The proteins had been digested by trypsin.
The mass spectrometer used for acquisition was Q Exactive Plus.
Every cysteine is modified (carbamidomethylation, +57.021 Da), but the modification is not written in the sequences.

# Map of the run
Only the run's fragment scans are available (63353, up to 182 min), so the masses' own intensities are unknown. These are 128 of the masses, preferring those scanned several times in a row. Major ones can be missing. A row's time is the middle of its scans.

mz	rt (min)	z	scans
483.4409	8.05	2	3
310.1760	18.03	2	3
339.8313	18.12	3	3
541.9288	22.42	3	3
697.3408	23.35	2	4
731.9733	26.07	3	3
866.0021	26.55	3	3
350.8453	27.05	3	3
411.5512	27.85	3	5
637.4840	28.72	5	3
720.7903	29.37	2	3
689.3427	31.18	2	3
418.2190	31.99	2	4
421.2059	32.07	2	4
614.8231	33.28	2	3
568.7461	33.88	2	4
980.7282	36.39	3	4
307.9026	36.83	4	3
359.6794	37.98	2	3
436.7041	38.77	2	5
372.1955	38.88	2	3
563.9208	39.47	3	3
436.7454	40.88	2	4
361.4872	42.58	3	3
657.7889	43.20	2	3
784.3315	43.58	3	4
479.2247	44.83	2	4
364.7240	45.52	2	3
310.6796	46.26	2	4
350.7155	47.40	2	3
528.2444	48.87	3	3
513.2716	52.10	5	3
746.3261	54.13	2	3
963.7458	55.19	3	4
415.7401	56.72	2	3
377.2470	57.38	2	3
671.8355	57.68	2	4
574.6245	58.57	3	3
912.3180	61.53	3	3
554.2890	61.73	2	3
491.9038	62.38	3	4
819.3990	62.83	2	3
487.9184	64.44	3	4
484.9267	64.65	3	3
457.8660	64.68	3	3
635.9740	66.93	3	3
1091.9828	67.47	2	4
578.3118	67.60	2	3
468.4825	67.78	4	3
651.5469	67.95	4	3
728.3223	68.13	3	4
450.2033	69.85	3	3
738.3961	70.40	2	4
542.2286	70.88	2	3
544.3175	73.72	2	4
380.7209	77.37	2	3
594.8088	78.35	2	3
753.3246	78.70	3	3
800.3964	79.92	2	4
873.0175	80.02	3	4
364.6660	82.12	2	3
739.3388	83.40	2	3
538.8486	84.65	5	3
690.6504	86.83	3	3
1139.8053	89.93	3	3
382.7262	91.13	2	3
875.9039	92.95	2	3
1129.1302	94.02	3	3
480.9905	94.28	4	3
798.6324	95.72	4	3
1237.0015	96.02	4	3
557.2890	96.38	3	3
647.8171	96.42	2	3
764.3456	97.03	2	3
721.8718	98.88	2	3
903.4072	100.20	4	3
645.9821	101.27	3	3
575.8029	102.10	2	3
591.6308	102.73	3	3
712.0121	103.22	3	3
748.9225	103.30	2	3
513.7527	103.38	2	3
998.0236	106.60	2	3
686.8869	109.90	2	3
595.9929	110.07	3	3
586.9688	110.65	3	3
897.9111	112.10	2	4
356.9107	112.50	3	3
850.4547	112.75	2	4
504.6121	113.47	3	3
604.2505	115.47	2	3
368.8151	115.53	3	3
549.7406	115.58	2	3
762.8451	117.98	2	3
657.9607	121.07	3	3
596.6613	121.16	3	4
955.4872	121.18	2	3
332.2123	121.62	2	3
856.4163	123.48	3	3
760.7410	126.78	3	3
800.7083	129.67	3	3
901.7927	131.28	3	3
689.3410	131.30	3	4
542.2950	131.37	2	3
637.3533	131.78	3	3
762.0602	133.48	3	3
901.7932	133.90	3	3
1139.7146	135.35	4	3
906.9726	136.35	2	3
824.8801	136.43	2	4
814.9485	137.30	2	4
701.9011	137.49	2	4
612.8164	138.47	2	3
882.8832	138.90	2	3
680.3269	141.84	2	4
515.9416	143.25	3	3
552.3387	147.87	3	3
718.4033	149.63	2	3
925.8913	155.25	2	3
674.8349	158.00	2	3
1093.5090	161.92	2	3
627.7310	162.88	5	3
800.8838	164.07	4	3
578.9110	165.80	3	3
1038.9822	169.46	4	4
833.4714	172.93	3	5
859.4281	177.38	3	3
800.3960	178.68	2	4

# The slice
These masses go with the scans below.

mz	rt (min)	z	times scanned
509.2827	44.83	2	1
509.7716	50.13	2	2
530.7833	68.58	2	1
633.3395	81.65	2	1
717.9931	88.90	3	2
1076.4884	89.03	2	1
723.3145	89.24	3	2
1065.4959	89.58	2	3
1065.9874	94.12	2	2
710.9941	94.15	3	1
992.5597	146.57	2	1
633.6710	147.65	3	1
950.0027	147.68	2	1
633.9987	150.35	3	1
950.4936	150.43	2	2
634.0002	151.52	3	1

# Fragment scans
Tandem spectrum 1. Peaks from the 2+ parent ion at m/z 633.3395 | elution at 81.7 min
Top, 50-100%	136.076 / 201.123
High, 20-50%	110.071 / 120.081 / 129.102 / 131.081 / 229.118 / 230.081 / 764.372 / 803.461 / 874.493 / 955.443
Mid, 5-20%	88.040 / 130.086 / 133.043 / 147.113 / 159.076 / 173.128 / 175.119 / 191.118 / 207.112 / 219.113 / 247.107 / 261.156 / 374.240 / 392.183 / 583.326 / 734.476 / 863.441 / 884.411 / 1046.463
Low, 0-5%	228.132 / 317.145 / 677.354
Ranked matches:
1) DLYAGSTAIINK, high, 99%
Peaks accounted for: a1 at 88.040, y1-H2O at 129.102, y1-NH3 at 130.086, immonium Y at 136.076, y1 at 147.113, a2 at 201.123, internal IN at 228.132, b2 at 229.118, y2 at 261.156, internal AGST at 317.145, y3 at 374.240, b3 at 392.183, y8 at 803.461, y9 at 874.493

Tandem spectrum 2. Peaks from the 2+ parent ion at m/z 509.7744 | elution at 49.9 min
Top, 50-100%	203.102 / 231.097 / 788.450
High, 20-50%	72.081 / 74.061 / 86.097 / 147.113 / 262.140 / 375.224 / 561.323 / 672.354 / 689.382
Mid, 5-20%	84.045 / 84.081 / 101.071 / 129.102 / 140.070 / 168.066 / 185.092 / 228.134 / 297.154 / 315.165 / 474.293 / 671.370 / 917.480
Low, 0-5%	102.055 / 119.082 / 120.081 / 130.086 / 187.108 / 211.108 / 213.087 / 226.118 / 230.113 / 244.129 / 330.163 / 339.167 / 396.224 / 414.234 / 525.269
Ranked matches:
1) TQ[+0.9840]VQSVIDK, high, 99%
Peaks accounted for: immonium V at 72.081, a1 at 74.061, immonium Q-NH3 at 84.045, immonium K-NH3 at 84.081, immonium L/I at 86.097, immonium Q at 101.071, y1-H2O at 129.102, y1-NH3 at 130.086, y1 at 147.113, internal SV at 187.108, a2 at 203.102, b2-H2O at 213.087, internal VQ at 228.134, b2 at 231.097, y2-H2O at 244.129, y2 at 262.140, internal VQS-H2O at 297.154, internal VQS at 315.165, b3 at 330.163, y3 at 375.224, internal VQSV at 414.234, y4 at 474.293, y5 at 561.323, y6-H2O at 671.370, y6-NH3 at 672.354, y6 at 689.382, y7 at 788.450

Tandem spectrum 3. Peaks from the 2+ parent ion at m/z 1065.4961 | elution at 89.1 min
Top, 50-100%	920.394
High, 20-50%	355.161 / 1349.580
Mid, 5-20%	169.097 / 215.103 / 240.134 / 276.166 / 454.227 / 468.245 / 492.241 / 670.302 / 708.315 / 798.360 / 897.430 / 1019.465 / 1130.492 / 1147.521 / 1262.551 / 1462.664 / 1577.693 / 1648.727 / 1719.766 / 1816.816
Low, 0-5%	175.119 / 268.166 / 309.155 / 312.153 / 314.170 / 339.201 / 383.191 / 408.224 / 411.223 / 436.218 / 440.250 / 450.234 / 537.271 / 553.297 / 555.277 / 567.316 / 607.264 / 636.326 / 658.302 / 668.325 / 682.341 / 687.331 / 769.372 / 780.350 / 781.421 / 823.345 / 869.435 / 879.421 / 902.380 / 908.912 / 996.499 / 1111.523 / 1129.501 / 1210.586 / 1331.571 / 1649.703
Ranked matches:
1) VDVPAADLSDQVPDTDSETR, high, 99%
Peaks accounted for: internal PA at 169.097, y1 at 175.119, b2 at 215.103, internal PAA at 240.134, internal VPA at 268.166, y2 at 276.166, internal DVP at 312.153, b3 at 314.170, internal VPAA at 339.201, internal PAAD at 355.161, internal DVPA at 383.191, b4 at 411.223, internal PAADL at 468.245, y4 at 492.241, b6 at 553.297, internal PAADLS at 555.277, y5 at 607.264, b7 at 668.325, y6 at 708.315, y14-H2O^2 at 780.350, y7 at 823.345, y8-H2O at 902.380, y17^2 at 908.912, y8 at 920.394, y9 at 1019.465, b11 at 1111.523, y10-H2O at 1129.501, y10-NH3 at 1130.492, y10 at 1147.521, b12 at 1210.586, y11 at 1262.551, y12-H2O at 1331.571, y12 at 1349.580, y13 at 1462.664, y14 at 1577.693, y15 at 1648.727, y16 at 1719.766, y17 at 1816.816

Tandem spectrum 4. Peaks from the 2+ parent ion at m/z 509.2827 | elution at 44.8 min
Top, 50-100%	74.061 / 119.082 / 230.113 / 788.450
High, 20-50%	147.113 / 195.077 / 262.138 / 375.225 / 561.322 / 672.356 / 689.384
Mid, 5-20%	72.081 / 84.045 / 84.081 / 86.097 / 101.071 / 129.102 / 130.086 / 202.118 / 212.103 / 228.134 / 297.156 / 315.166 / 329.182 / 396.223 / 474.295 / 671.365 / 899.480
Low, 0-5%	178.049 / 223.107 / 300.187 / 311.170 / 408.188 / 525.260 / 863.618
Against scan 2, the neutral mass is about 0.98 Da lighter. Recurring here: scan 2's y1, y2, y3, y4, y5, y6 and y7. Moved by the same mass: that scan's b2 to 230.113, b3 to 329.182.
Ranked matches:
1) TQVQSVIDK, high, 99%
Peaks accounted for: immonium V at 72.081, a1 at 74.061, immonium Q-NH3 at 84.045, immonium K-NH3 at 84.081, immonium L/I at 86.097, immonium Q at 101.071, y1-H2O at 129.102, y1-NH3 at 130.086, y1 at 147.113, a2 at 202.118, b2-H2O at 212.103, internal QV at 228.134, b2 at 230.113, y2 at 262.138, internal VQS-H2O at 297.156, b3-H2O at 311.170, internal VQS at 315.166, b3 at 329.182, y3 at 375.225, y4 at 474.295, y5 at 561.322, y6-H2O at 671.365, y6-NH3 at 672.356, y6 at 689.384, y7 at 788.450, y8-NH3 at 899.480

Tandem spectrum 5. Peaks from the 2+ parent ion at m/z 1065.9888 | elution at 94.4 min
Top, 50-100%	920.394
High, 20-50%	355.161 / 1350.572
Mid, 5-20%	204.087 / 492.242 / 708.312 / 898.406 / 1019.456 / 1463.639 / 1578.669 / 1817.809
Relative to scan 3, this peptide measures about 0.99 Da heavier. Shared peaks include scan 3's y4, y6, y8 and y9. Shifted by that mass: scan 3's y12 to 1350.572, y13 to 1463.639, y14 to 1578.669, y17 to 1817.809.
Ranked matches:
1) VDVPAADLSDQ[+0.9840]VPDTDSETR, fairly high, 85%
2) none of these, very low, 15%
Peaks accounted for: internal PAAD at 355.161, y4 at 492.242, y6 at 708.312, y8 at 920.394, y9 at 1019.456, y12 at 1350.572, y13 at 1463.639, y14 at 1578.669, y17 at 1817.809

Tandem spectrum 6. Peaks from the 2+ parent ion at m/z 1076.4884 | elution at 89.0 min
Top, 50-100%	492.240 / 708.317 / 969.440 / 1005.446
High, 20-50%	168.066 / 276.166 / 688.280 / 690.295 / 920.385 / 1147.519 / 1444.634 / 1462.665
Ranked matches:
1) VDVPAADLSDQVPDTDSETR plus a sodium ion in place of a proton (+21.982 Da), site not determined, low, 40%
2) none of these, low, 60%
Peaks accounted for: y2 at 276.166, y4 at 492.240, b7 at 690.295, y6 at 708.317, y8 at 920.385, b10 at 1005.446, y10 at 1147.519, b14 at 1444.634, y13 at 1462.665

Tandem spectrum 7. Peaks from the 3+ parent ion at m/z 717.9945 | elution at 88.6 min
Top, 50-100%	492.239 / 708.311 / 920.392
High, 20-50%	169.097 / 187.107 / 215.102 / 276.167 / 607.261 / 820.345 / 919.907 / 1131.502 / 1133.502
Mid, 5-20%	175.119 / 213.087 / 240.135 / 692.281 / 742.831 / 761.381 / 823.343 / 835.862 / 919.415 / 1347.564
Relative to scan 3, this peptide measures about 21.98 Da heavier. Shared peaks include scan 3's b2, y1, y2, y4, y5, y6, y7 and y8. Shifted by that mass, divided by the ion's charge: that scan's b11 to 1133.502, y17^2 to 919.907.
Ranked matches:
1) VDVPAADLSDQVPDTDSETR, carrying a sodium ion in place of a proton (+21.982 Da) at an undetermined site, fairly high, 90%
Peaks accounted for: internal PA at 169.097, y1 at 175.119, a2 at 187.107, internal PD at 213.087, b2 at 215.102, internal PAA at 240.135, y2 at 276.167, y4 at 492.239, y5 at 607.261, y6 at 708.311, y13^2 at 742.831, y7 at 823.343, y15^2 at 835.862, y17^2 at 919.907, y8 at 920.392, b11 at 1133.502

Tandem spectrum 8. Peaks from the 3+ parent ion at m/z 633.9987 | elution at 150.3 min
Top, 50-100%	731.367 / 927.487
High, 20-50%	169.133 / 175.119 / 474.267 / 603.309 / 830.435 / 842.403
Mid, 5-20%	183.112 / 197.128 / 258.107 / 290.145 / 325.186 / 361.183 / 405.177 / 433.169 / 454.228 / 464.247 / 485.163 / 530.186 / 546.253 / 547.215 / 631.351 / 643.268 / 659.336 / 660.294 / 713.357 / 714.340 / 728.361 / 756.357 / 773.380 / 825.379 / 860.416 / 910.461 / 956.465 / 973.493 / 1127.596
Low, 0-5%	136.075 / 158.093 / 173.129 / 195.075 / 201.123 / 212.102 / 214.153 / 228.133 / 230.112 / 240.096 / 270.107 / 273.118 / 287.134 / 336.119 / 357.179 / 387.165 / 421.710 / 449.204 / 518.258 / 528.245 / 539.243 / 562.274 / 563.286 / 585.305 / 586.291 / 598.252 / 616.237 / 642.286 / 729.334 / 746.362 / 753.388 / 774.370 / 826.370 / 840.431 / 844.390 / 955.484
Ranked matches:
1) NPN[+0.9840]GYLLSLPVQELADR, fairly high, 95%
Peaks accounted for: immonium Y at 136.075, y1-NH3 at 158.093, internal PV-CO at 169.133, internal LS-CO at 173.129, y1 at 175.119, internal LS-H2O at 183.112, b2-NH3 at 195.075, internal PV at 197.128, internal LS at 201.123, b2 at 212.102, internal VQ at 228.133, internal QE-CO at 230.112, internal QE-H2O at 240.096, internal QE at 258.107, internal PN[+0.9840]G at 270.107, y2-NH3 at 273.118, y2 at 290.145, internal PVQ at 325.186, internal N[+0.9840]GY at 336.119, y6-H2O^2 at 357.179, y3 at 361.183, internal PN[+0.9840]GY at 433.169, internal N[+0.9840]GYL at 449.204, internal PVQE at 454.228, y8^2 at 464.247, y4 at 474.267, b5-NH3 at 530.186, internal PN[+0.9840]GYL at 546.253, b5 at 547.215, y5 at 603.309, b6-H2O at 642.286, b6-NH3 at 643.268, internal PN[+0.9840]GYLL at 659.336, b6 at 660.294, y6-H2O at 713.357, y6-NH3 at 714.340, y6 at 731.367, b7-NH3 at 756.357, b7 at 773.380, y7 at 830.435, b8-H2O at 842.403, b8 at 860.416, y8-NH3 at 910.461, y8 at 927.487, b9-H2O at 955.484, b9-NH3 at 956.465, b9 at 973.493, y10 at 1127.596

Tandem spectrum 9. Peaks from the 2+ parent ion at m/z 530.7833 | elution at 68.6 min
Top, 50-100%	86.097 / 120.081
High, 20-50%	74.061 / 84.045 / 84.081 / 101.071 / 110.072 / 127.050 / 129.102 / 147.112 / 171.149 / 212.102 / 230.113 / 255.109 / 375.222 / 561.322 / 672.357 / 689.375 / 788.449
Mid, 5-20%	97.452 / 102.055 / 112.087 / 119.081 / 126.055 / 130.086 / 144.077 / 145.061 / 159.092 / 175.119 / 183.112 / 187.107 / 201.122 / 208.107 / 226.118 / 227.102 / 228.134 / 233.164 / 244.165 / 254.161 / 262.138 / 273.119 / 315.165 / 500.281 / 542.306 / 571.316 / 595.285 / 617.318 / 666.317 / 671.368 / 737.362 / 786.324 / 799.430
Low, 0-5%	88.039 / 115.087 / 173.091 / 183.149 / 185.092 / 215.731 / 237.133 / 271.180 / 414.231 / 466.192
Compared with scan 4, this peptide measures about 43.00 Da heavier. Shared peaks include that scan's y1, y2, y3, y5, y6 and y7. Shifted by that mass: scan 4's b2 to 273.119.
Ranked matches:
1) [+43.0058]-TQVQSVIDK, fairly high, 90%
Peaks accounted for: immonium T at 74.061, immonium Q-NH3 at 84.045, immonium K-NH3 at 84.081, immonium L/I at 86.097, immonium D at 88.039, immonium Q at 101.071, y1-H2O at 129.102, y1-NH3 at 130.086, b1 at 145.061, y1 at 147.112, b2-H2O at 255.109, y2 at 262.138, b2 at 273.119, internal VQS at 315.165, y3 at 375.222, internal VQSV at 414.231, y5 at 561.322, y6-H2O at 671.368, y6-NH3 at 672.357, y6 at 689.375, y7 at 788.449, b7 at 799.430

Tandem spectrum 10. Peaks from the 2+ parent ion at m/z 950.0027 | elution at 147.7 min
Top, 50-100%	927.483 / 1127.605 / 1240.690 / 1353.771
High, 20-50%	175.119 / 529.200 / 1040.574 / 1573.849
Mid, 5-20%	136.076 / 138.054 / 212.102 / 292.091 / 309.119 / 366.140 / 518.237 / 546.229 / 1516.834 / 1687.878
Against scan 8, this peptide measures about 0.98 Da lighter. Recurring here: scan 8's b2, y1, y8 and y10. Moved by the same mass: that scan's b5 to 546.229.
Ranked matches:
1) NPNGYLLSLPVQELADR, high, 99%
Peaks accounted for: immonium Y at 136.076, y1 at 175.119, b2 at 212.102, b3-NH3 at 309.119, b4-NH3 at 366.140, a5 at 518.237, b5-NH3 at 529.200, b5 at 546.229, y8 at 927.483, y9 at 1040.574, y10 at 1127.605, y11 at 1240.690, y12 at 1353.771, y13 at 1516.834, y14 at 1573.849

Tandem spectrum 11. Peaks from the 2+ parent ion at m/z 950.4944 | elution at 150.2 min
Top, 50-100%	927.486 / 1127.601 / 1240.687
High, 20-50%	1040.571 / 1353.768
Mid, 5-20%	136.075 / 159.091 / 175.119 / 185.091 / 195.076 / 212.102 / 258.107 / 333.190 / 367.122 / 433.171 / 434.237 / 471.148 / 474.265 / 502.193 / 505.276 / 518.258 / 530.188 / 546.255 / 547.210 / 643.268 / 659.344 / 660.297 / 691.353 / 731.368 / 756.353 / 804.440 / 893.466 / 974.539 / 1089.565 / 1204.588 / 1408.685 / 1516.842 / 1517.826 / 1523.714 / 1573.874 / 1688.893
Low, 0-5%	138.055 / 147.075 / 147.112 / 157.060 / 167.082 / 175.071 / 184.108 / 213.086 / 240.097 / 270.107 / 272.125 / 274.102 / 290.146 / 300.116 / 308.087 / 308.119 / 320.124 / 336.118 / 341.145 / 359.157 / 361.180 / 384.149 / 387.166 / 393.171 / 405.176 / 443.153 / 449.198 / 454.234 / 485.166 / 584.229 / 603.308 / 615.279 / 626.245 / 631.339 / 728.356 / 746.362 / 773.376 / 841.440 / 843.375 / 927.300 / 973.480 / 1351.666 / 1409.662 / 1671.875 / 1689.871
The same neutral mass as scan 8, at another charge and at about the same time. The peaks in common include that scan's y1, y2, y3, y4, y5, y6, y8 and y10.
Ranked matches:
1) NPN[+0.9840]GYLLSLPVQELADR, high, 98%
Peaks accounted for: immonium Y at 136.075, y1 at 175.119, a2 at 184.108, internal PN[+0.9840]-CO at 185.091, b2-NH3 at 195.076, b2 at 212.102, internal PN[+0.9840] at 213.086, internal QE-H2O at 240.097, internal QE at 258.107, internal PN[+0.9840]G at 270.107, y2 at 290.146, internal N[+0.9840]GY at 336.118, y3 at 361.180, b4-NH3 at 367.122, b4 at 384.149, internal PN[+0.9840]GY at 433.171, internal N[+0.9840]GYL at 449.198, y4 at 474.265, b5-NH3 at 530.188, internal PN[+0.9840]GYL at 546.255, b5 at 547.210, y5 at 603.308, b6-NH3 at 643.268, b6 at 660.297, y6 at 731.368, b7-NH3 at 756.353, b7 at 773.376, b8-NH3 at 843.375, y16^2 at 893.466, y8 at 927.486, y9 at 1040.571, y10 at 1127.601, y11 at 1240.687, y12 at 1353.768, y13 at 1516.842, y14 at 1573.874, y15-NH3 at 1671.875, y15 at 1688.893

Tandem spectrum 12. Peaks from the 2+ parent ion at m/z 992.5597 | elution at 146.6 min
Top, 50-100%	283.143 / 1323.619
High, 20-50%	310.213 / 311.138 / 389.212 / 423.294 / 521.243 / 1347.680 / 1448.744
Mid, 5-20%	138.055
Ranked matches:
1) LPVLITPQGSLFESNAIGK, low, 60%
2) none of these, low, 40%
Peaks accounted for: internal PQG at 283.143, b3 at 310.213, b4 at 423.294, y13 at 1347.680, y14 at 1448.744

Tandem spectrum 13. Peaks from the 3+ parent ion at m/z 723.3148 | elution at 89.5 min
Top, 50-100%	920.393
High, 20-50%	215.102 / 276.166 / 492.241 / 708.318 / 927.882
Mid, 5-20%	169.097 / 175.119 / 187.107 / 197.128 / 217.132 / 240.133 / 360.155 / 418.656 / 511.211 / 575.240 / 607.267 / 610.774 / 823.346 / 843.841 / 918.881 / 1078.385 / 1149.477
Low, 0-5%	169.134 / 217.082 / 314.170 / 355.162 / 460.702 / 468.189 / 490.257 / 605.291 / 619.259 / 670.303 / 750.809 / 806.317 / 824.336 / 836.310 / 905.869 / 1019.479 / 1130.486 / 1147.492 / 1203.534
Relative to scan 3, this peptide measures about 37.94 Da heavier. Shared peaks include scan 3's b3, y1, y2, y4, y5, y6, y7 and y8. Moved by the same mass, divided by the ion's charge: that scan's b11 to 1149.477, y17^2 to 927.882.
Ranked matches:
1) VDVPAADLSDQVPDTDSETR and a calcium ion in place of two protons (+37.947 Da), position not fixed by the fragments, fairly high, 90%
Peaks accounted for: internal PA at 169.097, internal VP-CO at 169.134, y1 at 175.119, a2 at 187.107, internal VP at 197.128, b2 at 215.102, internal DT at 217.082, internal PAA at 240.133, y2 at 276.166, b3 at 314.170, internal PAAD at 355.162, y8^2 at 460.702, y4 at 492.241, y5 at 607.267, y6 at 708.318, y13^2 at 750.809, y7-NH3 at 806.317, y7 at 823.346, y15^2 at 843.841, y17-H2O^2 at 918.881, y8 at 920.393, y17^2 at 927.882, y10-NH3 at 1130.486, b11 at 1149.477

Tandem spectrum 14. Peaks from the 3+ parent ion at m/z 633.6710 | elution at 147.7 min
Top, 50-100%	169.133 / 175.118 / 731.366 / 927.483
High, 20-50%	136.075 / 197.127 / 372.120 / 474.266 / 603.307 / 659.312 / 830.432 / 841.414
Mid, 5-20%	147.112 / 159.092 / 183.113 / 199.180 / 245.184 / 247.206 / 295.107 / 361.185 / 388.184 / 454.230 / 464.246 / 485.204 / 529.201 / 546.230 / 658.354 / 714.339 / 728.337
The same neutral mass as scan 10, in a different charge state and at about the same time. Shared peaks include that scan's b5, y1 and y8.
Ranked matches:
1) NPNGYLLSLPVQELADR, high, 99%
Peaks accounted for: immonium Y at 136.075, internal PV-CO at 169.133, y1 at 175.118, internal PV at 197.127, y3 at 361.185, internal PVQE at 454.230, y8^2 at 464.246, y4 at 474.266, b5-NH3 at 529.201, b5 at 546.230, y5 at 603.307, internal PNGYLL at 658.354, b6 at 659.312, y6-NH3 at 714.339, y6 at 731.366, y7 at 830.432, b8-H2O at 841.414, y8 at 927.483

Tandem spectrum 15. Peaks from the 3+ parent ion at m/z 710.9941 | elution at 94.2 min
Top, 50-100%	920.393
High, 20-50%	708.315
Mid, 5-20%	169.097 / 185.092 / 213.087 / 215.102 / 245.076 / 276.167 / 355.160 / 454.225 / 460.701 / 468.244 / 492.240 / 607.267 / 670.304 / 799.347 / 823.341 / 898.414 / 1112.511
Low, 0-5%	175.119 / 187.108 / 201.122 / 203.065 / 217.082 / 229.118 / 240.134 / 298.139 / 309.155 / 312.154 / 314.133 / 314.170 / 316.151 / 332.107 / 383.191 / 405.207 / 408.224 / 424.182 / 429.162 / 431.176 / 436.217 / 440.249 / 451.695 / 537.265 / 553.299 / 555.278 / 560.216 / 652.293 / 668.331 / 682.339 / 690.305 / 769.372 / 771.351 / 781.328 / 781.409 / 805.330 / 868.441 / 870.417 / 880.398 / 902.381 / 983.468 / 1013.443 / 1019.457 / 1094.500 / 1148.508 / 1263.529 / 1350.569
Same neutral mass as scan 5, at another charge and at about the same time. The peaks in common include scan 5's y4, y6, y8, y9 and y12.
Ranked matches:
1) VDVPAADLSDQ[+0.9840]VPDTDSETR, high, 99%
Peaks accounted for: internal PA at 169.097, y1 at 175.119, internal PD-CO at 185.092, a2 at 187.108, internal LS at 201.122, internal SD at 203.065, internal PD at 213.087, b2 at 215.102, internal DT at 217.082, internal DL at 229.118, internal PAA at 240.134, internal DQ[+0.9840] at 245.076, y2 at 276.167, internal DLS-H2O at 298.139, internal DVP at 312.154, internal PDT at 314.133, b3 at 314.170, internal DLS at 316.151, internal SDQ[+0.9840] at 332.107, internal PAAD at 355.160, internal DVPA at 383.191, y3 at 405.207, internal PDTD at 429.162, internal DLSD at 431.176, y8-H2O^2 at 451.695, y8^2 at 460.701, internal PAADL at 468.244, y4 at 492.240, b6 at 553.299, internal PAADLS at 555.278, y5 at 607.267, y6-H2O at 690.305, y6 at 708.315, y14-NH3^2 at 781.328, b8 at 781.409, y7-H2O at 805.330, y7 at 823.341, b9 at 868.441, y8-H2O at 902.381, y8 at 920.393, b10 at 983.468, y9 at 1019.457, b11-H2O at 1094.500, b11 at 1112.511, y10 at 1148.508, y11 at 1263.529, y12 at 1350.569

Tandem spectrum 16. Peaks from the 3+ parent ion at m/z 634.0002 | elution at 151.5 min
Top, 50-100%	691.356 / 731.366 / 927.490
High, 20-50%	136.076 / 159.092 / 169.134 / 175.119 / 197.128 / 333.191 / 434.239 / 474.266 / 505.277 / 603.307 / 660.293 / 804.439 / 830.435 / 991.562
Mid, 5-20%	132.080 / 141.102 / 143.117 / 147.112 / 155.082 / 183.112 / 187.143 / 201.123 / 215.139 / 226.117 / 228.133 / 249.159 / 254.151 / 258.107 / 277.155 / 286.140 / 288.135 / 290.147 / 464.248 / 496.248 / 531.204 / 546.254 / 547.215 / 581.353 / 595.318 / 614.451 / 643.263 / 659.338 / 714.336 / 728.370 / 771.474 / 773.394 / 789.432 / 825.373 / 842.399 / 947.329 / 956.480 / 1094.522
Same precursor as scan 8. The peaks in common include scan 8's y1, y2, y4, y5, y6, y7, y8 and y8^2.
Ranked matches:
1) NPN[+0.9840]GYLLSLPVQELADR, fairly high, 85%
2) N[+0.9840]PNGYLLSLPVQELADR, very low, 10%
Fragments explained for the leading candidate: immonium Y at 136.076, internal PV-CO at 169.134, y1 at 175.119, internal LS-H2O at 183.112, internal PV at 197.128, internal LS at 201.123, internal VQ at 228.133, internal YL-CO at 249.159, internal QE at 258.107, internal YL at 277.155, y2 at 290.147, y8^2 at 464.248, y4 at 474.266, internal PN[+0.9840]GYL at 546.254, b5 at 547.215, y5 at 603.307, internal PN[+0.9840]GYLL at 659.338, b6 at 660.293, y6-NH3 at 714.336, y6 at 731.366, y7 at 830.435, b8-H2O at 842.399, y8 at 927.490, b9-NH3 at 956.480

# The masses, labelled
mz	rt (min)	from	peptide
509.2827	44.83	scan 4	TQVQSVIDK
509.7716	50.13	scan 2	TQ[+0.9840]VQSVIDK
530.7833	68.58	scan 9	[+43.0058]-TQVQSVIDK
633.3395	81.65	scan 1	DLYAGSTAIINK
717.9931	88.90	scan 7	VDVPAADLSDQVPDTDSETR with a sodium ion in place of a proton (+21.982 Da); the site is not settled
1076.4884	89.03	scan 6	VDVPAADLSDQVPDTDSETR plus a sodium ion in place of a proton (+21.982 Da), site not determined (only a guess)
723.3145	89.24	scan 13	VDVPAADLSDQVPDTDSETR + a calcium ion in place of two protons (+37.947 Da) (site open)
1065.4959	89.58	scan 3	VDVPAADLSDQVPDTDSETR
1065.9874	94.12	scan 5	VDVPAADLSDQ[+0.9840]VPDTDSETR
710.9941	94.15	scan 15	VDVPAADLSDQ[+0.9840]VPDTDSETR
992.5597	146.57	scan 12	LPVLITPQGSLFESNAIGK (uncertain)
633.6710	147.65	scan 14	NPNGYLLSLPVQELADR
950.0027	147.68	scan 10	NPNGYLLSLPVQELADR
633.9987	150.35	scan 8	NPN[+0.9840]GYLLSLPVQELADR
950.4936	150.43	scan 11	NPN[+0.9840]GYLLSLPVQELADR
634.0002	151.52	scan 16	NPN[+0.9840]GYLLSLPVQELADR (site uncertain)